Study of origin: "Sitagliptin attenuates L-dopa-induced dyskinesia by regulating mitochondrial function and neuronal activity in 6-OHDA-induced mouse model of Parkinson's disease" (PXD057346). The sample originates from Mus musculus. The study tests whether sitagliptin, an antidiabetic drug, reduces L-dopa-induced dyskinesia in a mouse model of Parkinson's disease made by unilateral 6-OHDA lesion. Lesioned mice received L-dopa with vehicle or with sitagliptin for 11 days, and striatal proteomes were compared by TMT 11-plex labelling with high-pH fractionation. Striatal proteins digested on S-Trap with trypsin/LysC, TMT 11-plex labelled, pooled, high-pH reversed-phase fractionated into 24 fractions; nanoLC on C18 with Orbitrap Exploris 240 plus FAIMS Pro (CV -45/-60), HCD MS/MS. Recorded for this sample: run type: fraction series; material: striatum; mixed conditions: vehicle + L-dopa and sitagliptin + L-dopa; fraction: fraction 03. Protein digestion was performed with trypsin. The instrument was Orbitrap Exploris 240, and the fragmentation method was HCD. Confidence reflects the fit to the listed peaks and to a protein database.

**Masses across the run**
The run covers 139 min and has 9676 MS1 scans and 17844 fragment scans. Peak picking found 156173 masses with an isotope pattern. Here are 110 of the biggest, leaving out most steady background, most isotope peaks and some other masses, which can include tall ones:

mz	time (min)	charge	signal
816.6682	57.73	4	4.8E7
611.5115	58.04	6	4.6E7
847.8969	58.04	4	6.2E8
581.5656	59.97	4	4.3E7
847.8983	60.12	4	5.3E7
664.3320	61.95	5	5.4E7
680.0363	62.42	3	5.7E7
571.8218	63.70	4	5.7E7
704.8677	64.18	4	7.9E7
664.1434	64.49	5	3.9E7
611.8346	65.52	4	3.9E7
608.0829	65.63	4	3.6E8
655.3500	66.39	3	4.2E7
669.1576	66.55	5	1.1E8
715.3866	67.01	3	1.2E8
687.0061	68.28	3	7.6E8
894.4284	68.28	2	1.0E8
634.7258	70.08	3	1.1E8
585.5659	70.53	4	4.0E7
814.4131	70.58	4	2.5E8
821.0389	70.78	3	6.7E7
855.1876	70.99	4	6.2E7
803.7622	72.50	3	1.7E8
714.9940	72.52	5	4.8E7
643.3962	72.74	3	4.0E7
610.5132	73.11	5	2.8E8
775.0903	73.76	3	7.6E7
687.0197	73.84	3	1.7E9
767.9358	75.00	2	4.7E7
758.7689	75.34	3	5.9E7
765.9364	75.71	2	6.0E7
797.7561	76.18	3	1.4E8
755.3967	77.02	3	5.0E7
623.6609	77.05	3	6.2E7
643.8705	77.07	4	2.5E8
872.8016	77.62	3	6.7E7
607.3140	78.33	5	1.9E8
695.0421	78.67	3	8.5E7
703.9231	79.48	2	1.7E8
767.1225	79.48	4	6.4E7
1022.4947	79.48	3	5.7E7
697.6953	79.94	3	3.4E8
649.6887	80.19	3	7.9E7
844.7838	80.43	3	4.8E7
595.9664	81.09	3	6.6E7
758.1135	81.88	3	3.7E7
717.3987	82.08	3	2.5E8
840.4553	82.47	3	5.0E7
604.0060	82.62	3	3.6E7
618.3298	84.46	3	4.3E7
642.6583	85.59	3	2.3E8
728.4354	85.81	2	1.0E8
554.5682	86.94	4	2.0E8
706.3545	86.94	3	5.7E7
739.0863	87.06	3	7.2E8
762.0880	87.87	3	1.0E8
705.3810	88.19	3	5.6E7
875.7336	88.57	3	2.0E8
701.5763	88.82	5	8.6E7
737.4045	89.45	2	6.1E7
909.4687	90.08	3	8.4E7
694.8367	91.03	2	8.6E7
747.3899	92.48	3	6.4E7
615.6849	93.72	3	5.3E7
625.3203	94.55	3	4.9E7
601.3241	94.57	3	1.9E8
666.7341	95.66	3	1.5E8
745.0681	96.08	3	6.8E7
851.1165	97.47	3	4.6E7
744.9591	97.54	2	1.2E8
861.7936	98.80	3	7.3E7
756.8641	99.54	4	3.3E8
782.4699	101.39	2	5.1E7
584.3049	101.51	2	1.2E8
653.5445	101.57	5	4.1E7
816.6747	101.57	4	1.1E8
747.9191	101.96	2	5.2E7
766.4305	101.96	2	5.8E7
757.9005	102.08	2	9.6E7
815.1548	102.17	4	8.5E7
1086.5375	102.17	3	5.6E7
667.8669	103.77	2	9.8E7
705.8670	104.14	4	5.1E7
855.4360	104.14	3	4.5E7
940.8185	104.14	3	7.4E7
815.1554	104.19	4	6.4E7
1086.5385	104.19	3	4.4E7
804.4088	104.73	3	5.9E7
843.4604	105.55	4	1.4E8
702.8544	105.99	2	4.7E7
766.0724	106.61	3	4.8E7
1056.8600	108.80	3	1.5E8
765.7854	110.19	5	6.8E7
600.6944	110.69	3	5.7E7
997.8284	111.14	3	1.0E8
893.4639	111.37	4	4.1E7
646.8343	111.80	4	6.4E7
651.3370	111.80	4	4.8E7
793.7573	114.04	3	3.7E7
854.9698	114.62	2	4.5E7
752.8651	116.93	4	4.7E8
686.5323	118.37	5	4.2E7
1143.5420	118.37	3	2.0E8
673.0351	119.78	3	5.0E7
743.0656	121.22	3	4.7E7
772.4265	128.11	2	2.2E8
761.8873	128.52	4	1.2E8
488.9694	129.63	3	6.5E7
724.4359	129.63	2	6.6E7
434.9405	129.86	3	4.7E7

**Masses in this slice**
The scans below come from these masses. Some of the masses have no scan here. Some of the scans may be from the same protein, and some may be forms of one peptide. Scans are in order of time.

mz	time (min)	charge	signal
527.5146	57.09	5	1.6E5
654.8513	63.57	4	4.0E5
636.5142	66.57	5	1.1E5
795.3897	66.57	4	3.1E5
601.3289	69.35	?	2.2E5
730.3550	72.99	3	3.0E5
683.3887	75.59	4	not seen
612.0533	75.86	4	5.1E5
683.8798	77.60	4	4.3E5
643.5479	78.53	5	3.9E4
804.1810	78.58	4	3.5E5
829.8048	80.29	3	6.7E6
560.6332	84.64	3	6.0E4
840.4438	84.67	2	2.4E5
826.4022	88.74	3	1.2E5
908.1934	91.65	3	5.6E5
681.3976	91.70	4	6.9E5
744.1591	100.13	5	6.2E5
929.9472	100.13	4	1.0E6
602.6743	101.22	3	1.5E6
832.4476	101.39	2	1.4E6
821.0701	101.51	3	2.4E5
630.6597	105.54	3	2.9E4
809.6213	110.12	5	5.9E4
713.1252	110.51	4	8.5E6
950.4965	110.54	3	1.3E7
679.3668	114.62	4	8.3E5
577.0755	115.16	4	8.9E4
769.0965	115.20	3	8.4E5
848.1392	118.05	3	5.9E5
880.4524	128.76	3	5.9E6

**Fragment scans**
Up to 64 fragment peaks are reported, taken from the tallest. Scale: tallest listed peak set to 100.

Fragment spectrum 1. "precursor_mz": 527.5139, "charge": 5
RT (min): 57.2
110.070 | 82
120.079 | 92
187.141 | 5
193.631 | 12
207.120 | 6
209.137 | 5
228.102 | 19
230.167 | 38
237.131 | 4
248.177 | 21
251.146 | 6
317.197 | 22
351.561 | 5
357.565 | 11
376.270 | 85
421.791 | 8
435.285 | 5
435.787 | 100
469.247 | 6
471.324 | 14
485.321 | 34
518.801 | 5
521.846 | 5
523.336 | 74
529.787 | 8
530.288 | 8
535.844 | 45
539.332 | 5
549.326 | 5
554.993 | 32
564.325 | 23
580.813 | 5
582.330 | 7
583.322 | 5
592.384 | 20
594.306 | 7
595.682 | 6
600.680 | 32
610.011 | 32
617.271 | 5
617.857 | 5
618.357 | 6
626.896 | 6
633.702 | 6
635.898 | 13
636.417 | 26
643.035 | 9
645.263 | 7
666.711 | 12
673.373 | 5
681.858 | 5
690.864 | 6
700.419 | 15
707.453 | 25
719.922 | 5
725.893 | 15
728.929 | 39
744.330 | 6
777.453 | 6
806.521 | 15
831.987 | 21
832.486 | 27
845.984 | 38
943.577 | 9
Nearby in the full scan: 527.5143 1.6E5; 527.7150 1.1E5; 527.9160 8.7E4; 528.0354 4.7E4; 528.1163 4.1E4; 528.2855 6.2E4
What each peak is:
imm. H	110.070
imm. F	120.079
internal HV-CO	209.137
intact tag	230.167
internal HV	237.131
b1	317.197
y1	376.270
b4^2	435.787
b5^2	485.321
y2	523.336
b6^2	535.844
b12^3	564.325
b7^2	592.384
b13^3	610.011
y9^2	617.857
y9^2 13C	618.357
b8-H2O^2	626.896
b8^2	635.898
y3	636.417
b14^3	643.035
b15^3	666.711
y10-H2O^2	673.373
b9^2	700.419
y4	707.453
b10-H2O^2	719.922
y11^2	725.893
b10^2	728.929
b11^2	777.453
y5	806.521
b12^2	845.984
y6	943.577
Interpretation: [TMT6plex]-SPVK[TMT6plex]VTLSEGPHHVALFK[TMT6plex] 0.99
From: Dynamin-like GTPase OPA1, mitochondrial (Opa1, P58281)

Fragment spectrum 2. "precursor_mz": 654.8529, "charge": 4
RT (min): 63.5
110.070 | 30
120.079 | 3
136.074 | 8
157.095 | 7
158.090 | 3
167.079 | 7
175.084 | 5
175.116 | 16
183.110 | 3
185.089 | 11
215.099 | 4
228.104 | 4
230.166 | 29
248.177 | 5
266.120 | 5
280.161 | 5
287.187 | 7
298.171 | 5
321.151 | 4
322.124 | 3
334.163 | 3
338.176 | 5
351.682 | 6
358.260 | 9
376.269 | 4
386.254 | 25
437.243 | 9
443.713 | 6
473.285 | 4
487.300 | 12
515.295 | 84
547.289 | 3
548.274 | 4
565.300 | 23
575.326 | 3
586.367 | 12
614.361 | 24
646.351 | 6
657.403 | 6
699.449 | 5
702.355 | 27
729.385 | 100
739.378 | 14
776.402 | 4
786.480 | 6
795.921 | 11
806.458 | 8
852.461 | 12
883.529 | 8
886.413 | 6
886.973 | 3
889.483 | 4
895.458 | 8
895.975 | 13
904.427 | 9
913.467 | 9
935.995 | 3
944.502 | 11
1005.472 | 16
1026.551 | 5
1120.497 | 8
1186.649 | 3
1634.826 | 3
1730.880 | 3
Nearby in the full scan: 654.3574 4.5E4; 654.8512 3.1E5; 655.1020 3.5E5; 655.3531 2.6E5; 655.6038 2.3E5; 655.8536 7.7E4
What each peak is:
imm. H	110.070
imm. Y	136.074
internal PS-CO	157.095
y1-NH3	158.090
internal PS-H2O	167.079
y1	175.116
internal PS	185.089
internal VD	215.099
intact tag	230.166
internal HQ	266.120
internal PSL-H2O	280.161
b1	287.187
internal PSL	298.171
y2-NH3	321.151
y2	338.176
y5^2	351.682
a2	358.260
b2	386.254
y3	437.243
internal K[TMT6plex]D	473.285
a3	487.300
b3	515.295
y4-H2O	547.289
y4-NH3	548.274
y4	565.300
a4	586.367
b4	614.361
internal LIK[TMT6plex]D	699.449
y5	702.355
b5	729.385
y9^2	739.378
internal K[TMT6plex]DTW[Oxidation]	776.402
y10^2	795.921
b11^2	806.458
y11^2	852.461
internal PSLIK[TMT6plex]D	883.529
y12-H2O^2	886.973
b7-H2O	895.458
y12^2	895.975
y6	904.427
b7	913.467
y13-NH3^2	935.995
y13^2	944.502
y7	1005.472
b8	1026.551
y8	1120.497
Interpretation: [TMT6plex]-GVEVDPSLIK[TMT6plex]DTW[Oxidation]HQVYR 0.90
From: Dynamin-like GTPase OPA1, mitochondrial (Opa1, P58281)

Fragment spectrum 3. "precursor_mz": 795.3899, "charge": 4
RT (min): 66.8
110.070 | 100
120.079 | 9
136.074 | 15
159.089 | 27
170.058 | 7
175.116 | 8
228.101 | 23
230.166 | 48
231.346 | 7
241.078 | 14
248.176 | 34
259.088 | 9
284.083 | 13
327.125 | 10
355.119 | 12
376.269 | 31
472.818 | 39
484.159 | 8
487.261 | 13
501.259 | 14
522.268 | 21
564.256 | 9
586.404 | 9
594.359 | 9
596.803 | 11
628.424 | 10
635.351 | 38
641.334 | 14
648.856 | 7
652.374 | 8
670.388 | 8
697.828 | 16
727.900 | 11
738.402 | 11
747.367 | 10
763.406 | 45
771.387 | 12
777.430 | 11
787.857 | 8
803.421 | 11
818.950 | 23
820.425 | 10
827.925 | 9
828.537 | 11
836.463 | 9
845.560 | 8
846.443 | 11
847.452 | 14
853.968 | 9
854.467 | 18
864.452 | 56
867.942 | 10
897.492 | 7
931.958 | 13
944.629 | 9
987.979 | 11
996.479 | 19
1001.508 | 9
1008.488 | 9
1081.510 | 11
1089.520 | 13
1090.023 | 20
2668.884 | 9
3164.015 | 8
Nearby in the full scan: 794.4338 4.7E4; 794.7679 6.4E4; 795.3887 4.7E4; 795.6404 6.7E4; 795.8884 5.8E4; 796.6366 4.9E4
What each peak is:
imm. H	110.070
imm. Y	136.074
imm. W	159.089
intact tag	230.166
internal EE-H2O	241.078
internal EE	259.088
y1	376.269
y6^2	472.818
b6^2	501.259
b2	522.268
y8^2	594.359
y3-NH3	628.424
b3	635.351
y10^2	738.402
b4	763.406
b10^2	787.857
y5-NH3	828.537
a5	836.463
y5	845.560
b5-H2O	846.443
b5	864.452
y13^2	931.958
y6	944.629
y14^2	996.479
b6	1001.508
y15^2	1089.520
y15^2 13C	1090.023
Interpretation: [TMT6plex]-EYLQTHWEEEEC[Carbamidomethyl]QQDVSLLRK[TMT6plex] 0.99
From: Enolase-phosphatase E1 (Enoph1, Q8BGB7)

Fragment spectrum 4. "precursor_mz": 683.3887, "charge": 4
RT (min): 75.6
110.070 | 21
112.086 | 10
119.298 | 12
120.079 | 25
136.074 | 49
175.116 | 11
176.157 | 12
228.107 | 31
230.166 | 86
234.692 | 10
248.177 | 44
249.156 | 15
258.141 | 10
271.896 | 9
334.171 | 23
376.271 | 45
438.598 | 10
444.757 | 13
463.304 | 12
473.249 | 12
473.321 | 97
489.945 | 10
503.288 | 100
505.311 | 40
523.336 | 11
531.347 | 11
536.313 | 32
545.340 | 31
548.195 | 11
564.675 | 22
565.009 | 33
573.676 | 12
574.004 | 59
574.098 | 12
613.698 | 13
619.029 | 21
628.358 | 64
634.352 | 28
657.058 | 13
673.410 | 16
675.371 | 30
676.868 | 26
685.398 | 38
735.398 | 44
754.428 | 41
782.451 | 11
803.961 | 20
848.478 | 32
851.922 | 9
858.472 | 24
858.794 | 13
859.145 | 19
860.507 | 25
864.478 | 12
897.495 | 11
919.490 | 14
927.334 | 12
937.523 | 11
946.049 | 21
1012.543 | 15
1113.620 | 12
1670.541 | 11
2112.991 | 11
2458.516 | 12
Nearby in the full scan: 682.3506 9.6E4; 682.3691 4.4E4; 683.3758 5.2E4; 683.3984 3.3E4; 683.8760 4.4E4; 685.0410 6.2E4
What each peak is:
imm. F	120.079
imm. Y	136.074
intact tag	230.166
y1	376.271
b4^2	444.757
b7^3	503.288
y2	505.311
b8^3	536.313
b9^3	574.004
b10^3	628.358
y3	634.352
y4	735.398
b7^2	754.428
b8^2	803.961
y5	848.478
b9^2	860.507
b13^2	1113.620
Interpretation: [TMT6plex]-EGK[TMT6plex]DFK[TMT6plex]DVIYLTEEK[TMT6plex] 0.99
From: Ubiquitin-protein ligase E3A (Ube3a, O08759)

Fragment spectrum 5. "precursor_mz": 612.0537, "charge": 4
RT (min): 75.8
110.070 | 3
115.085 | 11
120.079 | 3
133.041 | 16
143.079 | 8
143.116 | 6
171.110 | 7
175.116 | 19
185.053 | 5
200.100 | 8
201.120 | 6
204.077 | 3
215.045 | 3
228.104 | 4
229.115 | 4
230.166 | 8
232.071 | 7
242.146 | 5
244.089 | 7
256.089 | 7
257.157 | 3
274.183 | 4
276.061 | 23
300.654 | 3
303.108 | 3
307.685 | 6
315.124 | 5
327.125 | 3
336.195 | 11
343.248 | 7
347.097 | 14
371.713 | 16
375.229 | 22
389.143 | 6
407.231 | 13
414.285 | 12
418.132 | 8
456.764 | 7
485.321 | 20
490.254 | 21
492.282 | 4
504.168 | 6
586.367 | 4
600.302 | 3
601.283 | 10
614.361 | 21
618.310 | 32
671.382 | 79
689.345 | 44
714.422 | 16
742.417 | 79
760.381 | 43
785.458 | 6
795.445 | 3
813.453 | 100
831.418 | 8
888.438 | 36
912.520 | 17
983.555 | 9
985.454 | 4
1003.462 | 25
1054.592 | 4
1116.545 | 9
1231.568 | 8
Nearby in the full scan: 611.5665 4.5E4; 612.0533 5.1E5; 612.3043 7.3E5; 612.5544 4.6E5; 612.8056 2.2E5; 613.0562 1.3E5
What each peak is:
internal AA-CO	115.085
imm. C(cam)	133.041
internal AA	143.079
internal AV-CO	143.116
internal AV	171.110
y1	175.116
internal AQ	200.100
internal TV	201.120
internal AC[Carbamidomethyl]-CO	204.077
internal DL	229.115
intact tag	230.166
internal AC[Carbamidomethyl]	232.071
internal AAV	242.146
internal QD	244.089
y2-NH3	257.157
y2	274.183
internal C[Carbamidomethyl]D	276.061
y5-H2O^2	300.654
internal AAC[Carbamidomethyl]	303.108
internal AQD	315.124
b1	343.248
internal AC[Carbamidomethyl]D	347.097
y3	375.229
internal C[Carbamidomethyl]DL	389.143
b2	414.285
internal AAC[Carbamidomethyl]D	418.132
b3	485.321
y4	490.254
internal C[Carbamidomethyl]DLD	504.168
a4	586.367
y5-H2O	600.302
y5-NH3	601.283
b4	614.361
y5	618.310
b5	671.382
y6	689.345
a6	714.422
b6	742.417
y7	760.381
a7	785.458
b7-H2O	795.445
b7	813.453
y8	831.418
y9	888.438
b8	912.520
b9	983.555
y10-H2O	985.454
y10	1003.462
b10	1054.592
y11	1116.545
y12	1231.568
Interpretation: [TMT6plex]-LAAEGAAVAAC[Carbamidomethyl]DLDGAAAQDTVR 0.99
From: (3R)-3-hydroxyacyl-CoA dehydrogenase (Hsd17b8, P50171)

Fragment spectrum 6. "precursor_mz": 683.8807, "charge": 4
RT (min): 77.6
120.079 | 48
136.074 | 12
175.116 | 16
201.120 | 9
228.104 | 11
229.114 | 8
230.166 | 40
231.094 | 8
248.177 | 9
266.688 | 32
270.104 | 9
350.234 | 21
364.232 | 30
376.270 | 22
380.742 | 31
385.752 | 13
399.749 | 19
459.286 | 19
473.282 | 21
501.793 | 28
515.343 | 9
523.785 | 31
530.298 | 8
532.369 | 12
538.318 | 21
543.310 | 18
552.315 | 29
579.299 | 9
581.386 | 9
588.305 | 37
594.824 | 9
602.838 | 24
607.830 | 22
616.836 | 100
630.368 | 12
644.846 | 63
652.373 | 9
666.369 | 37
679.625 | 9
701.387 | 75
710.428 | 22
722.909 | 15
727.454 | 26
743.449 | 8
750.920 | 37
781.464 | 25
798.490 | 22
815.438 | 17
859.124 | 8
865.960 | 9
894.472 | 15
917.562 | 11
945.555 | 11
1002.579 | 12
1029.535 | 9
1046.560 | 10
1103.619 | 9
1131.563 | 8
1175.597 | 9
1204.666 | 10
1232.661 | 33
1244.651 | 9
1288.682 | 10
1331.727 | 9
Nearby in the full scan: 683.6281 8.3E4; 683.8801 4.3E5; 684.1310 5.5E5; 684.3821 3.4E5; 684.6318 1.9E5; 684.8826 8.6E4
What each peak is:
imm. F	120.079
internal VE-CO	201.120
internal VE	229.114
intact tag	230.166
internal TE	231.094
y2^2	266.688
b4^2	364.232
y1	376.270
y4^2	380.742
b5^2	399.749
b6^2	473.282
b7^2	501.793
y2-NH3	515.343
y7^2	523.785
y2	532.369
b8-H2O^2	543.310
b8^2	552.315
y8-H2O^2	579.299
b3-NH3	581.386
y8^2	588.305
b9-H2O^2	607.830
b9^2	616.836
y3-NH3	630.368
y9^2	644.846
b10^2	666.369
parent-NH3^4	679.625
y10^2	701.387
b4-NH3	710.428
b11^2	722.909
b4	727.454
y4-NH3	743.449
y11^2	750.920
b5-NH3	781.464
b5	798.490
y12^2	815.438
y13^2	865.960
y14^2	894.472
a6	917.562
b6	945.555
b7	1002.579
y7-NH3	1029.535
y7	1046.560
b8	1103.619
y8	1175.597
a9	1204.666
b9	1232.661
y9	1288.682
b10	1331.727
Interpretation: [TMT6plex]-RIVEAFGTEVLLENGDIDRK[TMT6plex] 0.99
From: Dephospho-CoA kinase domain-containing protein (Dcakd, Q8BHC4)

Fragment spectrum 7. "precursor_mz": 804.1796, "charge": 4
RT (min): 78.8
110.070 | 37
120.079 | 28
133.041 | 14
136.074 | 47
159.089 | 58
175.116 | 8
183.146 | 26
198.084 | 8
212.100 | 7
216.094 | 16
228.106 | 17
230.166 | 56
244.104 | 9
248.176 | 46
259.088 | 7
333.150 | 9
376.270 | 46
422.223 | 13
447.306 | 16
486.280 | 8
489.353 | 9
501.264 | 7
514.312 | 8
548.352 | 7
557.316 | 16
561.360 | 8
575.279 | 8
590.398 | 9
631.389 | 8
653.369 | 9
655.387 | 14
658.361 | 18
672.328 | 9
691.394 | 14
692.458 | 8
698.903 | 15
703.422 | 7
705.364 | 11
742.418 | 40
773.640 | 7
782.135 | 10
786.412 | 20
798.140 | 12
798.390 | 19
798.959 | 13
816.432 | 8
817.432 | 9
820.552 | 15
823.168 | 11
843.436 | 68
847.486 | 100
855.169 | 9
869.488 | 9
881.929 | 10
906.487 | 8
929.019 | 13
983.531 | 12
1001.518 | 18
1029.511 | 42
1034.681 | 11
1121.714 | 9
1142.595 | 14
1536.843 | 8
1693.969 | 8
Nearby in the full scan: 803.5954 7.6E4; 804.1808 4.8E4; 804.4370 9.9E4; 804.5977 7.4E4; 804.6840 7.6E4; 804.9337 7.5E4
What each peak is:
imm. Y	136.074
imm. W	159.089
internal NT-H2O	198.084
internal NT	216.094
intact tag	230.166
internal GW	244.104
y1	376.270
b2	486.280
b3	557.316
y6^2	561.360
y14^3	653.369
y8^2	655.387
b4	658.361
y9^2	698.903
y10^2	742.418
b5	786.412
y11^2	798.959
y3	820.552
b6	843.436
y12^2	847.486
y13^2	929.019
a7	1001.518
b7	1029.511
y5	1034.681
y6	1121.714
b8	1142.595
y12	1693.969
Interpretation: [TMT6plex]-QQATQGWINTYPLSSGMSTISK[TMT6plex]K[TMT6plex] 0.99
From: Phosphatidylinositol 4-kinase alpha (Pi4ka, E9Q3L2)

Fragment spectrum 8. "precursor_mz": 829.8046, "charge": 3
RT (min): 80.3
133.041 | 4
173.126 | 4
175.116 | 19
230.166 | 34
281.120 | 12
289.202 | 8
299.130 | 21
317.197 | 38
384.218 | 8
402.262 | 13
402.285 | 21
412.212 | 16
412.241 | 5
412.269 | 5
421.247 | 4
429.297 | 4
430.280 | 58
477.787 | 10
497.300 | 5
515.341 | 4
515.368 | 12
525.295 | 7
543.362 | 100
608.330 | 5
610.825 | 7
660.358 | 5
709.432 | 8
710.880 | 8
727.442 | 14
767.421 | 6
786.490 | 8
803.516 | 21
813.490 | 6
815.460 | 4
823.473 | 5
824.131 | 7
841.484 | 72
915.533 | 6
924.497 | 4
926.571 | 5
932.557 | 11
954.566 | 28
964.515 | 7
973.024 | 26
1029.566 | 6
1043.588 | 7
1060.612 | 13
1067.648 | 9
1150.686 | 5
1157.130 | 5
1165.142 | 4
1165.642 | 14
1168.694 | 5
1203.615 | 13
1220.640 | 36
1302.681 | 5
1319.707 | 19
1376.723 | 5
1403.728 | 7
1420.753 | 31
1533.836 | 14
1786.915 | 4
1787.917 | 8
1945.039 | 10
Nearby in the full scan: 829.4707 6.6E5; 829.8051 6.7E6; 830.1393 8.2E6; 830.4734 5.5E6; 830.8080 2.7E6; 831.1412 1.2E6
What each peak is:
imm. C(cam)	133.041
y1	175.116
intact tag	230.166
internal PSN-H2O	281.120
a1	289.202
internal PSN	299.130
b1	317.197
y5^2	402.262
a2	402.285
internal LPSN	412.212
b2-H2O	412.269
b2	430.280
y2-NH3	515.341
a3	515.368
internal PSNLL	525.295
b3	543.362
y8^2	610.825
y9^2	660.358
b5-H2O	709.432
y10^2	710.880
b5	727.442
y11^2	767.421
y5-NH3	786.490
y5	803.516
a6	813.490
b6-H2O	823.473
parent-NH3^3	824.131
b6	841.484
y6-NH3	915.533
y14^2	924.497
a7	926.571
y6	932.557
b7	954.566
y15-NH3^2	964.515
y15^2	973.024
y16^2	1029.566
y7-NH3	1043.588
y7	1060.612
b8	1067.648
b9-H2O	1150.686
b9	1168.694
y8-NH3	1203.615
y8	1220.640
y9-NH3	1302.681
y9	1319.707
y10-NH3	1403.728
y10	1420.753
y11	1533.836
y15	1945.039
Interpretation: [TMT6plex]-SILPSNLLTVC[Carbamidomethyl]QEGTLK[TMT6plex]R 0.99
From: Phosphatidylinositol 4-kinase alpha (Pi4ka, E9Q3L2)

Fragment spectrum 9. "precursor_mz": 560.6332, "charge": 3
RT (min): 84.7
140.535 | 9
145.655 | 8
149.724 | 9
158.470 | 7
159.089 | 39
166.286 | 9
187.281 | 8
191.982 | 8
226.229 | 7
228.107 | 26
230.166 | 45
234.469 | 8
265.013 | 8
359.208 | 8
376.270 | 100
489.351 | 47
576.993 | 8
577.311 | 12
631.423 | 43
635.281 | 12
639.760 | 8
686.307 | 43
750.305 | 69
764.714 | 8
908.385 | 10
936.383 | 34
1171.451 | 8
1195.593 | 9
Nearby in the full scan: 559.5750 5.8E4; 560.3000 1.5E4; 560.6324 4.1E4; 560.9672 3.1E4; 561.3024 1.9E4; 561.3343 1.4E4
What each peak is:
imm. W	159.089
intact tag	230.166
b1	359.208
y1	376.270
y2	489.351
y4	631.423
b3	635.281
b4-CH4SO	686.307
b4	750.305
a5	908.385
b5	936.383
Interpretation: [TMT6plex]-EM[Oxidation]EDWIAALK[TMT6plex] 0.99
From: Diacylglycerol kinase delta (Dgkd, E9PUQ8)

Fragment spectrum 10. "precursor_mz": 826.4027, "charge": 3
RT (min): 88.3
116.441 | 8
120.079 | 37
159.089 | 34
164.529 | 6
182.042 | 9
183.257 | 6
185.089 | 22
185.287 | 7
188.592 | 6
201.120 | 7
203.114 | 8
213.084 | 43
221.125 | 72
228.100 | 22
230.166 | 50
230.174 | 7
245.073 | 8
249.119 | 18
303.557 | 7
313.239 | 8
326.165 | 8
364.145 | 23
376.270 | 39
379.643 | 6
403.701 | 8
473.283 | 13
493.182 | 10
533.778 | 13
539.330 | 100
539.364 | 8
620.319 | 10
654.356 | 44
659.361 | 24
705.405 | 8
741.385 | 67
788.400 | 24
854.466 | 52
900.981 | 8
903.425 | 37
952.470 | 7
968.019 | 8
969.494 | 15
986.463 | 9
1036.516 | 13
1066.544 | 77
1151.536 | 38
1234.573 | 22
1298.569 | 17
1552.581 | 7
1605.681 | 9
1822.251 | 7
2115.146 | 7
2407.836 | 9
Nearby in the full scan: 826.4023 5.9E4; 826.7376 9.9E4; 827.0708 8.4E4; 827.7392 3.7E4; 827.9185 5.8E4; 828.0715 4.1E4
What each peak is:
imm. F	120.079
imm. W	159.089
internal PD-CO	185.089
internal LS	201.120
internal PD	213.084
a2	221.125
intact tag	230.166
internal DE	245.073
b2	249.119
internal IPD	326.165
b3	364.145
y1	376.270
internal K[TMT6plex]D	473.283
b4	493.182
y7^2	533.778
y2	539.330
internal K[TMT6plex]DM[Oxidation]	620.319
y3	654.356
internal WK[TMT6plex]D	659.361
y4	741.385
internal DEWK[TMT6plex]	788.400
y5	854.466
b13-H2O^2	903.425
y6-NH3	952.470
y6	969.494
b6	1036.516
y7	1066.544
b7	1151.536
b8-CH4SO	1234.573
b8	1298.569
Interpretation: TFDEWK[TMT6plex]DM[Oxidation]IPDLSDYK[TMT6plex] 0.99
From: Dynamin-like GTPase OPA1, mitochondrial (Opa1, P58281)

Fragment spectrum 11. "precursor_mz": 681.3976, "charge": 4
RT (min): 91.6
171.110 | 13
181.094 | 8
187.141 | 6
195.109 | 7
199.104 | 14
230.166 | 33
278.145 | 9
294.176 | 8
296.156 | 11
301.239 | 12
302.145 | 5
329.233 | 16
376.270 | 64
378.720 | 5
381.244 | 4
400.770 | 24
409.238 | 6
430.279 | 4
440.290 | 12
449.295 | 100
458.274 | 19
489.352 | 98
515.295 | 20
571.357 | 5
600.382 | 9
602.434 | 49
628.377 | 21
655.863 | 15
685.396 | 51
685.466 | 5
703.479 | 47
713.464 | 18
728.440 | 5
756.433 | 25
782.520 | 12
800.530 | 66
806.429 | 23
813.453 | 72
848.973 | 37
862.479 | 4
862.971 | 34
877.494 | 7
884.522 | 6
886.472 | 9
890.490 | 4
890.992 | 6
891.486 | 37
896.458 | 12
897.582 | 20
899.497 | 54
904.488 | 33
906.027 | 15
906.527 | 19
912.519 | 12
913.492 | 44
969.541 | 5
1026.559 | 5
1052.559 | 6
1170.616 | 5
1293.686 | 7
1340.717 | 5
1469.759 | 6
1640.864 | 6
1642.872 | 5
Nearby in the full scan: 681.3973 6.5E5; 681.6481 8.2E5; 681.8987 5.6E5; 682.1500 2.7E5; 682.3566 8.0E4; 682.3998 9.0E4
What each peak is:
internal GL	171.110
internal TP-H2O	181.094
internal PP	195.109
internal TP	199.104
intact tag	230.166
internal TPP-H2O	278.145
internal TPP	296.156
a1	301.239
internal PFG	302.145
b1	329.233
y1	376.270
y5^2	400.770
internal LTPP	409.238
a2	430.279
y6-H2O^2	440.290
y6^2	449.295
b2	458.274
y2	489.352
b3	515.295
a4	600.382
y3	602.434
b4	628.377
b13^2	655.863
b5	685.396
y4-H2O	685.466
y4	703.479
a6	728.440
b6	756.433
y5-H2O	782.520
y5	800.530
b16^2	806.429
b7	813.453
b17^2	862.971
a8	884.522
y6	897.582
b18-H2O^2	904.488
y16^2	906.027
y16^2 13C	906.527
b8	912.519
b18^2	913.492
b9	969.541
b10	1026.559
b21-NH3^2	1052.559
b13-NH3	1293.686
Interpretation: [TMT6plex]-VEGLGAGVGGAGRPFGLTPPTILK[TMT6plex] 0.99
From: SH3 and multiple ankyrin repeat domains protein 3 (Shank3, Q4ACU6)

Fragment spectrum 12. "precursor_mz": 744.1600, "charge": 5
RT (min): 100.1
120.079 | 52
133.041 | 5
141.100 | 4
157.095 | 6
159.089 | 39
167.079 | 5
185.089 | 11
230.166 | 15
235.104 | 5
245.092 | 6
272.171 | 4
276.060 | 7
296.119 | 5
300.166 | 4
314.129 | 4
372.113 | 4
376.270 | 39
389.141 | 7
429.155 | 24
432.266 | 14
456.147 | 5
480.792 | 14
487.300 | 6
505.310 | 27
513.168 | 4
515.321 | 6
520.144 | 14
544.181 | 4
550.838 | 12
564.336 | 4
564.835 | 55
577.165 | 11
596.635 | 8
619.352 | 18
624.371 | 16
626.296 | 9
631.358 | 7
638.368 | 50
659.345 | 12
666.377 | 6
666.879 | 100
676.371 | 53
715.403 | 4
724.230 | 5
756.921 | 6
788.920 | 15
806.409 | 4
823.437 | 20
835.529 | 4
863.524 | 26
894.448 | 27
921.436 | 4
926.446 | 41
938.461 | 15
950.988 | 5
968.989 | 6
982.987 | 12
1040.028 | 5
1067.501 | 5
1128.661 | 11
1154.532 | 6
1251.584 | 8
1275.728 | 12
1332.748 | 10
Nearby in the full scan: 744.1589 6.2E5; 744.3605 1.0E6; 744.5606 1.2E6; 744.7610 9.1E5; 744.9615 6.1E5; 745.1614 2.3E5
What each peak is:
imm. F	120.079
imm. C(cam)	133.041
internal PS-CO	157.095
imm. W	159.089
internal PS-H2O	167.079
internal PS	185.089
intact tag	230.166
internal PM[Oxidation]	245.092
internal LW-CO	272.171
internal C[Carbamidomethyl]D	276.060
internal PSE-H2O	296.119
internal LW	300.166
internal PSE	314.129
y1	376.270
internal C[Carbamidomethyl]DL	389.141
internal DPSE	429.155
b3^2	432.266
b4^2	480.792
y2-H2O	487.300
y2	505.310
internal PM[Oxidation]C[Carbamidomethyl]D	520.144
b6^2	564.835
y3	619.352
y9^2	626.296
b7^2	638.368
y4-NH3	659.345
b8^2	666.879
y4	676.371
b9^2	715.403
b10^2	788.920
y5-NH3	806.409
y5	823.437
a3	835.529
b3	863.524
y6-NH3	921.436
b12^2	926.446
y6	938.461
b13^2	982.987
y7	1067.501
b6	1128.661
y8	1154.532
y9	1251.584
b7	1275.728
b8	1332.748
Interpretation: [TMT6plex]-FK[TMT6plex]EPPAFGPM[Oxidation]C[Carbamidomethyl]DLLWSDPSEDFGNEK[TMT6plex] 0.99
From: Serine/threonine-protein phosphatase 2B catalytic subunit beta isoform (Ppp3cb, P48453)

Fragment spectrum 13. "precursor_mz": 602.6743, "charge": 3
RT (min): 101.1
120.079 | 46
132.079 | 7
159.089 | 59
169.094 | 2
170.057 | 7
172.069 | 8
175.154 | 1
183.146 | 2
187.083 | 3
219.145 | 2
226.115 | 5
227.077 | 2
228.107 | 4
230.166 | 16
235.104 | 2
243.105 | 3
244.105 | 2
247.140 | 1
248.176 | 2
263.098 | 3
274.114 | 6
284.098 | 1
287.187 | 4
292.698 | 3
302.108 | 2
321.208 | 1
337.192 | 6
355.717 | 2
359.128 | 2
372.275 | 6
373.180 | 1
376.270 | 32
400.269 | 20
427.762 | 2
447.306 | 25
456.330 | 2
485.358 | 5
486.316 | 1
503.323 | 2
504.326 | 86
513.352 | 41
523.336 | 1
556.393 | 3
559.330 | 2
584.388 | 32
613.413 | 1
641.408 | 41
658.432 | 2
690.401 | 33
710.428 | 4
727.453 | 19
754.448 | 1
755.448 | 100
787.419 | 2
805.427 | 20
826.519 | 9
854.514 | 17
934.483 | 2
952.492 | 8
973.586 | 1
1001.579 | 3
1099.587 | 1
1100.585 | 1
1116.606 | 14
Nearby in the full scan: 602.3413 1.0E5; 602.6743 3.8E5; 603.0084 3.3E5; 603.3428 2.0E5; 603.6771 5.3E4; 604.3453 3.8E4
What each peak is:
imm. F	120.079
imm. W	159.089
internal GN	172.069
internal VF-CO	219.145
intact tag	230.166
internal FD-CO	235.104
internal AGN	243.105
internal WG	244.105
internal VF	247.140
internal FD	263.098
internal DW-CO	274.114
b1	287.187
internal DW	302.108
y4-NH3^2	337.192
internal DWG	359.128
a2	372.275
y1	376.270
b2	400.269
y2	447.306
a3	485.358
y3-H2O	486.316
y3	504.326
b3	513.352
a4	556.393
b4	584.388
a5	613.413
b5	641.408
y4	690.401
a6	727.453
b6	755.448
y5-H2O	787.419
y5	805.427
a7	826.519
b7	854.514
y6-H2O	934.483
y6	952.492
a8	973.586
b8	1001.579
b9-NH3	1099.587
b9-NH3 13C	1100.585
b9	1116.606
Interpretation: [TMT6plex]-GLLAGNVFDWGAK[TMT6plex] 0.99
From: 4'-phosphopantetheine phosphatase (Pank4, Q80YV4)

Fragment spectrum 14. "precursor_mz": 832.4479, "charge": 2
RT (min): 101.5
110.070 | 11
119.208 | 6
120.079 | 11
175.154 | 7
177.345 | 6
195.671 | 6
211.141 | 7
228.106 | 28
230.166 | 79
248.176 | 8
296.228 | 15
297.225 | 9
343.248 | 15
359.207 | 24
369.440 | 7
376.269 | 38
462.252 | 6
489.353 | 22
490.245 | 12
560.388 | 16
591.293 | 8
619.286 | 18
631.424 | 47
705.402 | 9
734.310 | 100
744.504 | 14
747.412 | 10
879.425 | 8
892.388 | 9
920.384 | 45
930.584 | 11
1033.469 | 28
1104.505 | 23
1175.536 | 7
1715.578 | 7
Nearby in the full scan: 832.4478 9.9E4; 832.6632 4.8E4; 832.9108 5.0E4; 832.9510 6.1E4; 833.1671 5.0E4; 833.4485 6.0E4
Relative to scan 9, this peptide measures about 16.00 Da lighter. Shared peaks include that scan's b1, y1, y2 and y4. Shifted by that mass: that scan's b3 to 619.286, b4 to 734.310, b5 to 920.384.
What each peak is:
intact tag	230.166
b1	359.207
y1	376.269
a2	462.252
y2	489.353
b2	490.245
y3	560.388
a3	591.293
b3	619.286
y4	631.424
b4	734.310
y5	744.504
a5	892.388
b5	920.384
y6	930.584
b6	1033.469
b7	1104.505
b8	1175.536
Interpretation: [TMT6plex]-EMEDWIAALK[TMT6plex] 0.99
From: Diacylglycerol kinase delta (Dgkd, E9PUQ8)

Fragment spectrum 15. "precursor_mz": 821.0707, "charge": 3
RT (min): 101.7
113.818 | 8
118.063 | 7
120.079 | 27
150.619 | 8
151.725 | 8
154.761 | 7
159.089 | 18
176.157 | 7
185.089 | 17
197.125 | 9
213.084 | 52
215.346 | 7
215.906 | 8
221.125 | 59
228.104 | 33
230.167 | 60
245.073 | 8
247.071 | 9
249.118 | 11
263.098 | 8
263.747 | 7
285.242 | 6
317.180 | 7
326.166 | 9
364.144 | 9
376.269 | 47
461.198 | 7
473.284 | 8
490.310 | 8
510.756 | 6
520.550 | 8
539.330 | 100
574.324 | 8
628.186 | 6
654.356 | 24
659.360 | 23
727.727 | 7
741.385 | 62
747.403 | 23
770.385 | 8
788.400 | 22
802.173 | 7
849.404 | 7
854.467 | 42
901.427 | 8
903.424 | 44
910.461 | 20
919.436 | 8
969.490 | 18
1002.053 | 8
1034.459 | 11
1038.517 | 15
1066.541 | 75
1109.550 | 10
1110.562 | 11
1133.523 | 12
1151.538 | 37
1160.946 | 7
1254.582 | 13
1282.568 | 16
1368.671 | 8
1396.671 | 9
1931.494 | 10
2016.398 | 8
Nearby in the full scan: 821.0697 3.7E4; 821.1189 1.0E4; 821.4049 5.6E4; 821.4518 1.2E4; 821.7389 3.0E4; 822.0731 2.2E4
Compared with scan 10, the neutral mass is about 16.00 Da lighter. The peaks in common include that scan's b7, y1, y2, y3, y4, y5, y6 and y7. Moved by the same mass: that scan's b8 to 1282.568.
What each peak is:
imm. F	120.079
imm. W	159.089
internal PD-CO	185.089
internal PD	213.084
a2	221.125
intact tag	230.167
internal DE	245.073
internal DM	247.071
b2	249.118
internal FD	263.098
internal IPD	326.166
b3	364.144
y1	376.269
internal K[TMT6plex]D	473.284
y2	539.330
y3	654.356
internal WK[TMT6plex]D	659.360
y4	741.385
internal DEWK[TMT6plex]	788.400
y5	854.467
y6	969.490
b15-H2O^2	1034.459
y7	1066.541
b7-H2O	1133.523
b7	1151.538
a8	1254.582
b8	1282.568
Interpretation: TFDEWK[TMT6plex]DMIPDLSDYK[TMT6plex] 0.99
From: Dynamin-like GTPase OPA1, mitochondrial (Opa1, P58281)

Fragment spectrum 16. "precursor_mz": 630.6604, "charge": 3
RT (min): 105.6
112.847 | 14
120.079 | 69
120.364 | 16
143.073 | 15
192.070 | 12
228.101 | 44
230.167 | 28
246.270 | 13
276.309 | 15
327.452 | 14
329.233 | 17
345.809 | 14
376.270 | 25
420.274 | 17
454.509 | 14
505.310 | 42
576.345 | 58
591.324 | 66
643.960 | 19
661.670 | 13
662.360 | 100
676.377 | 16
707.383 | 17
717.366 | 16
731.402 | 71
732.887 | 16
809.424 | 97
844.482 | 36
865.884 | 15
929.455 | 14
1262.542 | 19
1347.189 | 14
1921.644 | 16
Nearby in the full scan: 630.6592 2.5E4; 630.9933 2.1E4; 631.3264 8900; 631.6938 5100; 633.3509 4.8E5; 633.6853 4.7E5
What each peak is:
imm. F	120.079
intact tag	230.167
b1	329.233
y1	376.270
y2	505.310
y3	576.345
b3	591.324
b4	662.360
y4	707.383
b5	809.424
Interpretation: [TMT6plex]-VFDAFLNM[Oxidation]MAEK[TMT6plex] 0.98
From: Phosphatidylinositol 4-kinase alpha (Pi4ka, E9Q3L2)

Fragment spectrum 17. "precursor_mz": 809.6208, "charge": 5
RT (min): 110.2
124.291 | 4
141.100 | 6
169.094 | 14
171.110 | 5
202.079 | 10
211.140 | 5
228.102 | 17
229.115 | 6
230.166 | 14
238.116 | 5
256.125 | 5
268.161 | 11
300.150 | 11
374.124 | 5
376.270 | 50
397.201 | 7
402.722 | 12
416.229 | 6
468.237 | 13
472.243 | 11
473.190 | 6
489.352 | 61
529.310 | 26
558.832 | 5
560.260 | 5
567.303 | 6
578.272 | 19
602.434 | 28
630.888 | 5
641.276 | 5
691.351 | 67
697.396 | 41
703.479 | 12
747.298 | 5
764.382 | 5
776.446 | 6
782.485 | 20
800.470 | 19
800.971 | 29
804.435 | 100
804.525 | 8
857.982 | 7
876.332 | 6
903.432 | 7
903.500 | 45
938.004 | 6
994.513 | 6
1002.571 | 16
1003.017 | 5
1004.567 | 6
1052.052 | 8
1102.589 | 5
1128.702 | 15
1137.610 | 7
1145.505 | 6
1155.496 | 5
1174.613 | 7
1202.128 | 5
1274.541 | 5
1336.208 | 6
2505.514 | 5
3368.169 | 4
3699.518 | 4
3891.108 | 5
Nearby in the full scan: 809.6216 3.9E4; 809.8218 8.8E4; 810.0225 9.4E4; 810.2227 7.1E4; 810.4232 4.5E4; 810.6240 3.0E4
What each peak is:
internal PA-CO	141.100
internal PA	169.094
internal AV	171.110
internal NS	202.079
internal PI	211.140
internal VE	229.115
intact tag	230.166
internal SPA-H2O	238.116
internal SPA	256.125
internal PAV	268.161
internal AVE	300.150
internal GDNS	374.124
y1	376.270
internal PAVE	397.201
internal PAVEA	468.237
internal N[Deamidated]SRL	472.243
y2	489.352
b3-H2O	560.260
internal PAVEAV	567.303
b3	578.272
y3	602.434
b4	691.351
y4	703.479
y12^2	800.470
y12^2 13C	800.971
b5	804.435
y5	804.525
y13^2	857.982
b6	903.500
y14^2	938.004
b7	1002.571
y16^2	1052.052
y8	1128.702
b9	1174.613
Interpretation: [TMT6plex]-C[Carbamidomethyl]STLLVVGDNSPAVEAVVEC[Carbamidomethyl]N[Deamidated]SRLDPINTTLLK[TMT6plex] 0.98
From: Protein NDRG3 (Ndrg3, Q9QYF9)

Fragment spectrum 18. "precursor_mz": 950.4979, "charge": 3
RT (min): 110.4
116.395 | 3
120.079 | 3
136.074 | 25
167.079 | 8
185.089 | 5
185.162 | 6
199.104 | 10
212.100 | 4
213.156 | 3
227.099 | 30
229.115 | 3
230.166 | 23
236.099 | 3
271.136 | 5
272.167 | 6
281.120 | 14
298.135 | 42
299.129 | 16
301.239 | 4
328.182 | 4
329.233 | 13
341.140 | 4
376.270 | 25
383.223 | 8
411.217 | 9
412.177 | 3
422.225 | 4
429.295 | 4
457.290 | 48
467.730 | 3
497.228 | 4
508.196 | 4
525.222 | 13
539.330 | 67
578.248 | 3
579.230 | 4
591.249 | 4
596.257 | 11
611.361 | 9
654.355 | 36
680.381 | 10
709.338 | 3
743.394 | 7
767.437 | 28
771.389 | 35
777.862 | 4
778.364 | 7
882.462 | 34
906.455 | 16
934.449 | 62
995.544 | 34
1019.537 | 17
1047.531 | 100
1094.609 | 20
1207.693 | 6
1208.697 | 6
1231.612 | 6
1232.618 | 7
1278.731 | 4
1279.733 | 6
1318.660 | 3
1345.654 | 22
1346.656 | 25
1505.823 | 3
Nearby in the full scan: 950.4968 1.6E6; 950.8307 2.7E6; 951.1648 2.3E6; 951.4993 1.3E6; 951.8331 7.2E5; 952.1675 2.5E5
What each peak is:
imm. Y	136.074
internal PS-H2O	167.079
internal PS	185.089
internal IV-CO	185.162
internal PE-CO	199.104
internal NP	212.100
internal IV	213.156
internal PE	227.099
internal LD	229.115
intact tag	230.166
internal PSN-H2O	281.120
internal PEA	298.135
internal PSN	299.129
a1	301.239
internal VLD	328.182
b1	329.233
internal NPE	341.140
y1	376.270
internal PEAI	411.217
internal NPEA	412.177
a2	429.295
b2	457.290
internal PSNPE	525.222
y2	539.330
internal PGC[Carbamidomethyl]YL	591.249
internal PSNPEA	596.257
b4	611.361
y3	654.355
a5	743.394
y4	767.437
b5	771.389
y5	882.462
a6	906.455
b6	934.449
y6	995.544
a7	1019.537
b7	1047.531
y7	1094.609
y8	1207.693
y8 13C	1208.697
b9	1231.612
b9 13C	1232.618
y9	1278.731
y9 13C	1279.733
b10	1345.654
b10 13C	1346.656
Interpretation: [TMT6plex]-VQPGC[Carbamidomethyl]YLPSNPEAIVLDIDYK[TMT6plex] 0.99
From: Phosphatidylinositol 4-kinase alpha (Pi4ka, E9Q3L2)

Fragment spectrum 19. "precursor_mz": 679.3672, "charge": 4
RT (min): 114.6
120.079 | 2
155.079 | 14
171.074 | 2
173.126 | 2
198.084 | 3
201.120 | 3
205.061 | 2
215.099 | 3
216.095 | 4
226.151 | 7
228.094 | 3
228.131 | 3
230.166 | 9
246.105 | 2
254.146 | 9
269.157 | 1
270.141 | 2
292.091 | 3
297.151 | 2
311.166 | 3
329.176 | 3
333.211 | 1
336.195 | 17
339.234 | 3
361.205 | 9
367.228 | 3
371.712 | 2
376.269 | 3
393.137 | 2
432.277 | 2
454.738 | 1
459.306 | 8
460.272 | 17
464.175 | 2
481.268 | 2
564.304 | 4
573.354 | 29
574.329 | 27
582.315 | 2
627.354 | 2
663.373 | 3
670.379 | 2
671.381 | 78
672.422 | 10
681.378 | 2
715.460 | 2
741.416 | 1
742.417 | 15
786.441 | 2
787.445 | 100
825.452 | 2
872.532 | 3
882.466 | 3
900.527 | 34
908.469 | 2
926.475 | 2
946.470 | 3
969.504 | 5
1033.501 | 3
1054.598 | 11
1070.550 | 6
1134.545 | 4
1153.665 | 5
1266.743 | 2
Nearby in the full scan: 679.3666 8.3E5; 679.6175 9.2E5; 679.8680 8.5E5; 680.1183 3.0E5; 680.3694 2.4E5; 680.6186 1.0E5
What each peak is:
internal PG	155.079
internal TV-CO	173.126
internal NT-H2O	198.084
internal TV	201.120
internal GM[Oxidation]	205.061
internal VD	215.099
internal NT	216.095
internal TSG-H2O	228.094
internal IN	228.131
intact tag	230.166
internal TSG	246.105
internal PGV	254.146
internal SGM[Oxidation]	292.091
internal INT-H2O	311.166
internal INT	329.176
a1	333.211
y4^2	336.195
b1	361.205
internal LPGV	367.228
y5^2	371.712
y1	376.269
internal TSGM[Oxidation]	393.137
a2	432.277
y2	459.306
b2	460.272
internal PGVIN	481.268
b3	573.354
y3	574.329
internal PGVINT	582.315
y4	671.381
b4	672.422
y5	742.417
b5	787.445
y6-CH4SO	825.452
a6	872.532
b6	900.527
y7	946.470
y8-CH4SO	969.504
y8	1033.501
b8	1054.598
y9-CH4SO	1070.550
y9	1134.545
b9	1153.665
b10	1266.743
Interpretation: [TMT6plex]-MVLVDLPGVINTVTSGM[Oxidation]APDT[Dehydrated]K[TMT6plex] 0.85; else anything else 0.15
From: Dynamin-like GTPase OPA1, mitochondrial (Opa1, P58281)

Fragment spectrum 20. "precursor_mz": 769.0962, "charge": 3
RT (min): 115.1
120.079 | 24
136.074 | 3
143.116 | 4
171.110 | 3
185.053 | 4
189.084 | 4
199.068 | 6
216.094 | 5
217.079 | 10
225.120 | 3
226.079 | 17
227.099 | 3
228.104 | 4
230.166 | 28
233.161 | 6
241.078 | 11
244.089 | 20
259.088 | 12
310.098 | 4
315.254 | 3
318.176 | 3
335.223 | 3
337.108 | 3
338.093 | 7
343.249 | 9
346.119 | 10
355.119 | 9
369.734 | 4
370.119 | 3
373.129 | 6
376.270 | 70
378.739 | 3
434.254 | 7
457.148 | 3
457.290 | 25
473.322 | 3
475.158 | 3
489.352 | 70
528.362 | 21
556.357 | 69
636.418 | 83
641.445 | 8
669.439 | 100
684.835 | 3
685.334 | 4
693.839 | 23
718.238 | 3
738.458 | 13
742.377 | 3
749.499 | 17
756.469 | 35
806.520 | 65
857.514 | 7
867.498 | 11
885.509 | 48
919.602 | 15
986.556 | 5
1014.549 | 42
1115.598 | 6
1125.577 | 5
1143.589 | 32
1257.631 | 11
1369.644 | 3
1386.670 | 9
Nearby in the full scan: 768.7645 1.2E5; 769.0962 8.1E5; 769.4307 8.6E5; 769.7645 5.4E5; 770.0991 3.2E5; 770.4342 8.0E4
What each peak is:
imm. F	120.079
internal LG-CO	143.116
internal LG	171.110
internal SE-CO	189.084
internal SE-H2O	199.068
internal EN-CO	216.094
internal SE	217.079
internal EN-H2O	226.079
intact tag	230.166
internal EE-H2O	241.078
internal EN	244.089
internal EE	259.088
a1	315.254
internal GLF	318.176
b1	343.249
internal SEE	346.119
internal EEN-H2O	355.119
internal EEN	373.129
y1	376.270
b2	457.290
internal SEEE	475.158
y2	489.352
a3	528.362
b3	556.357
y3	636.418
a4	641.445
b4	669.439
b5-H2O	738.458
y4	749.499
b5	756.469
y5	806.520
a6	857.514
b6-H2O	867.498
b6	885.509
y6	919.602
a7	986.556
b7	1014.549
a8	1115.598
b8-H2O	1125.577
b8	1143.589
b9	1257.631
b10-NH3	1369.644
b10	1386.670
Interpretation: [TMT6plex]-LNVISEEENELGLFLK[TMT6plex] 0.99
From: Islet cell autoantigen 1-like protein (Ica1l, Q3TY65)

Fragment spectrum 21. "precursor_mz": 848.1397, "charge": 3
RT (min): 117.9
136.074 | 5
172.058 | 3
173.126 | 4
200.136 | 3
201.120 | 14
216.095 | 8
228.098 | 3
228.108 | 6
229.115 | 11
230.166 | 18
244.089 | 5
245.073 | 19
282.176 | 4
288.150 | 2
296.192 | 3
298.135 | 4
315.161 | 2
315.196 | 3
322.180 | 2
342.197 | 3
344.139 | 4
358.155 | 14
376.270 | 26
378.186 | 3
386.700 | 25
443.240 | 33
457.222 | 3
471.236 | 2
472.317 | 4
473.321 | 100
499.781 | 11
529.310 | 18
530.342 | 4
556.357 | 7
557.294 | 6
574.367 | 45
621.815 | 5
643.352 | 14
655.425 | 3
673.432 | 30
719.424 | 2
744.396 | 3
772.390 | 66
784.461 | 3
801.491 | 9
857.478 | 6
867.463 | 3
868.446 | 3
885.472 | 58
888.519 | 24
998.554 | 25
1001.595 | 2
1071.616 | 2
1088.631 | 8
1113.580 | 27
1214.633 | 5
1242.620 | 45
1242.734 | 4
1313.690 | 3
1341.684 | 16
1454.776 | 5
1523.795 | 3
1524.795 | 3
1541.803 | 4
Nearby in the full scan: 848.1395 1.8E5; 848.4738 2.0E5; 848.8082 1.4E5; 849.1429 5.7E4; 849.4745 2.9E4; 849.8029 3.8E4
What each peak is:
internal IS-CO	173.126
internal IS	201.120
internal SQ	216.095
internal LD	229.115
intact tag	230.166
internal NE	244.089
internal DE	245.073
internal SLS	288.150
internal SQV	315.161
b3^2	322.180
internal ILD	342.197
internal DEV	344.139
internal LDE	358.155
y1	376.270
b4-NH3^2	378.186
b4^2	386.700
b5^2	443.240
internal LDEV	457.222
internal EILD	471.236
y2	473.321
b6^2	499.781
b2	529.310
y3-H2O	556.357
b7^2	557.294
y3	574.367
b8^2	621.815
b3	643.352
y4-H2O	655.425
y4	673.432
a4	744.396
b4	772.390
y5-NH3	784.461
y5	801.491
a5	857.478
b5-H2O	867.463
b5-NH3	868.446
b5	885.472
y6	888.519
b6	998.554
y7	1001.595
y8-NH3	1071.616
y8	1088.631
b7	1113.580
a8	1214.633
b8	1242.620
a9	1313.690
b9	1341.684
b10	1454.776
b11-H2O	1523.795
b11-H2O 13C	1524.795
b11	1541.803
Interpretation: [TMT6plex]-AK[Succinyl]NEILDEVISLSQVTPK[TMT6plex] 0.90
From: Dynamin-like GTPase OPA1, mitochondrial (Opa1, P58281)

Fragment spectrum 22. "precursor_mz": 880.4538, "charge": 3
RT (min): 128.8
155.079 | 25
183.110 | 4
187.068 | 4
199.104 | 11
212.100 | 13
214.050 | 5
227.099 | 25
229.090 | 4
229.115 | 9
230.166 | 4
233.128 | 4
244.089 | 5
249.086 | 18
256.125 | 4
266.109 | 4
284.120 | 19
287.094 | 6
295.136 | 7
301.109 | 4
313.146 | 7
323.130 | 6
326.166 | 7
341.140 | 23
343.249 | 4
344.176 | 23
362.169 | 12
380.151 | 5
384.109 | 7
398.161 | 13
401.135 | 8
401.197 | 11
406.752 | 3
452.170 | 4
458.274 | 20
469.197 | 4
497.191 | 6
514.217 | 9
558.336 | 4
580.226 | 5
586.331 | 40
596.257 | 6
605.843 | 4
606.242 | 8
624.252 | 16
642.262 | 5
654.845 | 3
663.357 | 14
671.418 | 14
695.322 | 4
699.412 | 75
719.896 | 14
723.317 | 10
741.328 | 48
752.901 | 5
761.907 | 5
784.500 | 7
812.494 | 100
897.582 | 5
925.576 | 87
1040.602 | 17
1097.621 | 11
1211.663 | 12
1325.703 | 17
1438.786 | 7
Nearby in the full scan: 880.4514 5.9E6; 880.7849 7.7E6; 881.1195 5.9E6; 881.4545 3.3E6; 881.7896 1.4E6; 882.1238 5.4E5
What each peak is:
internal PG	155.079
internal GE	187.068
internal PE-CO	199.104
internal PGG	212.100
internal PE	227.099
internal NN	229.090
y2-H2O	229.115
intact tag	230.166
internal DQ	244.089
internal TM[Oxidation]	249.086
internal EGP-H2O	266.109
internal EGP	284.120
internal N[Deamidated]GN	287.094
internal GGEG	301.109
y3-H2O	326.166
internal PGGE	341.140
b1	343.249
y3	344.176
internal ITM[Oxidation]	362.169
internal PGGEG	398.161
internal N[Deamidated]GNN	401.135
y4	401.197
b2	458.274
a3	558.336
b3	586.331
a4	671.418
b4	699.412
y8-H2O	723.317
y8	741.328
a5	784.500
b5	812.494
a6	897.582
b6	925.576
b7	1040.602
b8	1097.621
b9	1211.663
b10	1325.703
b11	1438.786
Interpretation: [TMT6plex]-LDQILLN[Deamidated]GNNITM[Oxidation]LVPGGEGPEV 0.99
From: U6 snRNA-associated Sm-like protein LSm5 (Lsm5, P62322)

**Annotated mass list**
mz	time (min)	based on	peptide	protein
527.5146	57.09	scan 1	[TMT6plex]-SPVK[TMT6plex]VTLSEGPHHVALFK[TMT6plex]	Opa1
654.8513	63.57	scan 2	[TMT6plex]-GVEVDPSLIK[TMT6plex]DTW[Oxidation]HQVYR	Opa1
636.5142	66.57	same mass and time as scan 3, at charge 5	[TMT6plex]-EYLQTHWEEEEC[Carbamidomethyl]QQDVSLLRK[TMT6plex]	Enoph1
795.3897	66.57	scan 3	[TMT6plex]-EYLQTHWEEEEC[Carbamidomethyl]QQDVSLLRK[TMT6plex]	Enoph1
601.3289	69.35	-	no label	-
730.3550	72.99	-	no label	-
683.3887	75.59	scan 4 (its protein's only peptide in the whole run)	[TMT6plex]-EGK[TMT6plex]DFK[TMT6plex]DVIYLTEEK[TMT6plex]	Ube3a (rests on one peptide)
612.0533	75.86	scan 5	[TMT6plex]-LAAEGAAVAAC[Carbamidomethyl]DLDGAAAQDTVR	Hsd17b8
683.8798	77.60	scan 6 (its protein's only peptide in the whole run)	[TMT6plex]-RIVEAFGTEVLLENGDIDRK[TMT6plex]	Dcakd (rests on one peptide)
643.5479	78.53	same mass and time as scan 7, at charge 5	[TMT6plex]-QQATQGWINTYPLSSGMSTISK[TMT6plex]K[TMT6plex]	Pi4ka
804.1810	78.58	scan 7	[TMT6plex]-QQATQGWINTYPLSSGMSTISK[TMT6plex]K[TMT6plex]	Pi4ka
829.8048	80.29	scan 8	[TMT6plex]-SILPSNLLTVC[Carbamidomethyl]QEGTLK[TMT6plex]R	Pi4ka
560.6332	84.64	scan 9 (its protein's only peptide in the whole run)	[TMT6plex]-EM[Oxidation]EDWIAALK[TMT6plex]	Dgkd (rests on one peptide)
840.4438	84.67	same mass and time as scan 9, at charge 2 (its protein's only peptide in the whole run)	[TMT6plex]-EM[Oxidation]EDWIAALK[TMT6plex]	Dgkd (rests on one peptide)
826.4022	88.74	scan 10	TFDEWK[TMT6plex]DM[Oxidation]IPDLSDYK[TMT6plex]	Opa1
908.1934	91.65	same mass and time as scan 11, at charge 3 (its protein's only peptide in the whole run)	[TMT6plex]-VEGLGAGVGGAGRPFGLTPPTILK[TMT6plex]	Shank3 (rests on one peptide)
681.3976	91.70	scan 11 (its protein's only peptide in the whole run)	[TMT6plex]-VEGLGAGVGGAGRPFGLTPPTILK[TMT6plex]	Shank3 (rests on one peptide)
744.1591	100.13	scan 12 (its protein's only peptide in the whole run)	[TMT6plex]-FK[TMT6plex]EPPAFGPM[Oxidation]C[Carbamidomethyl]DLLWSDPSEDFGNEK[TMT6plex]	Ppp3cb (rests on one peptide)
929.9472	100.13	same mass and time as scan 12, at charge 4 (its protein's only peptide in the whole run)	[TMT6plex]-FK[TMT6plex]EPPAFGPM[Oxidation]C[Carbamidomethyl]DLLWSDPSEDFGNEK[TMT6plex]	Ppp3cb (rests on one peptide)
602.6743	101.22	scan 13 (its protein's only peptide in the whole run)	[TMT6plex]-GLLAGNVFDWGAK[TMT6plex]	Pank4 (rests on one peptide)
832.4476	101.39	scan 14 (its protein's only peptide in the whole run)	[TMT6plex]-EMEDWIAALK[TMT6plex]	Dgkd (rests on one peptide)
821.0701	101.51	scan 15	TFDEWK[TMT6plex]DMIPDLSDYK[TMT6plex]	Opa1
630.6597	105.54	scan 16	[TMT6plex]-VFDAFLNM[Oxidation]MAEK[TMT6plex]	Pi4ka
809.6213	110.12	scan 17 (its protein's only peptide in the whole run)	[TMT6plex]-C[Carbamidomethyl]STLLVVGDNSPAVEAVVEC[Carbamidomethyl]N[Deamidated]SRLDPINTTLLK[TMT6plex]	Ndrg3 (rests on one peptide)
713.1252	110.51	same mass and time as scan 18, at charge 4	[TMT6plex]-VQPGC[Carbamidomethyl]YLPSNPEAIVLDIDYK[TMT6plex]	Pi4ka
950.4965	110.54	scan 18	[TMT6plex]-VQPGC[Carbamidomethyl]YLPSNPEAIVLDIDYK[TMT6plex]	Pi4ka
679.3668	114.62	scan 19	[TMT6plex]-MVLVDLPGVINTVTSGM[Oxidation]APDT[Dehydrated]K[TMT6plex]	Opa1
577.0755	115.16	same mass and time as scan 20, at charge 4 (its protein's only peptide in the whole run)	[TMT6plex]-LNVISEEENELGLFLK[TMT6plex]	Ica1l (rests on one peptide)
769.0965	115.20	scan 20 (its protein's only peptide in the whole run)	[TMT6plex]-LNVISEEENELGLFLK[TMT6plex]	Ica1l (rests on one peptide)
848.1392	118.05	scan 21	[TMT6plex]-AK[Succinyl]NEILDEVISLSQVTPK[TMT6plex]	Opa1
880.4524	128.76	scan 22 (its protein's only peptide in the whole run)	[TMT6plex]-LDQILLN[Deamidated]GNNITM[Oxidation]LVPGGEGPEV	Lsm5 (rests on one peptide)

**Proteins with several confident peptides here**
- Scans 1, 2, 10, 15, 19 and 21: 5 peptides of Dynamin-like GTPase OPA1, mitochondrial (Opa1, P58281). These scans cover residues 118-133, 325-342, 394-415, 597-614 and 825-842 of its 960 residues.
- Scans 7, 8, 16 and 18: 4 peptides of Phosphatidylinositol 4-kinase alpha (Pi4ka, E9Q3L2). These scans cover residues 239-256, 946-957, 1449-1471 and 1773-1793 of its 2105 residues.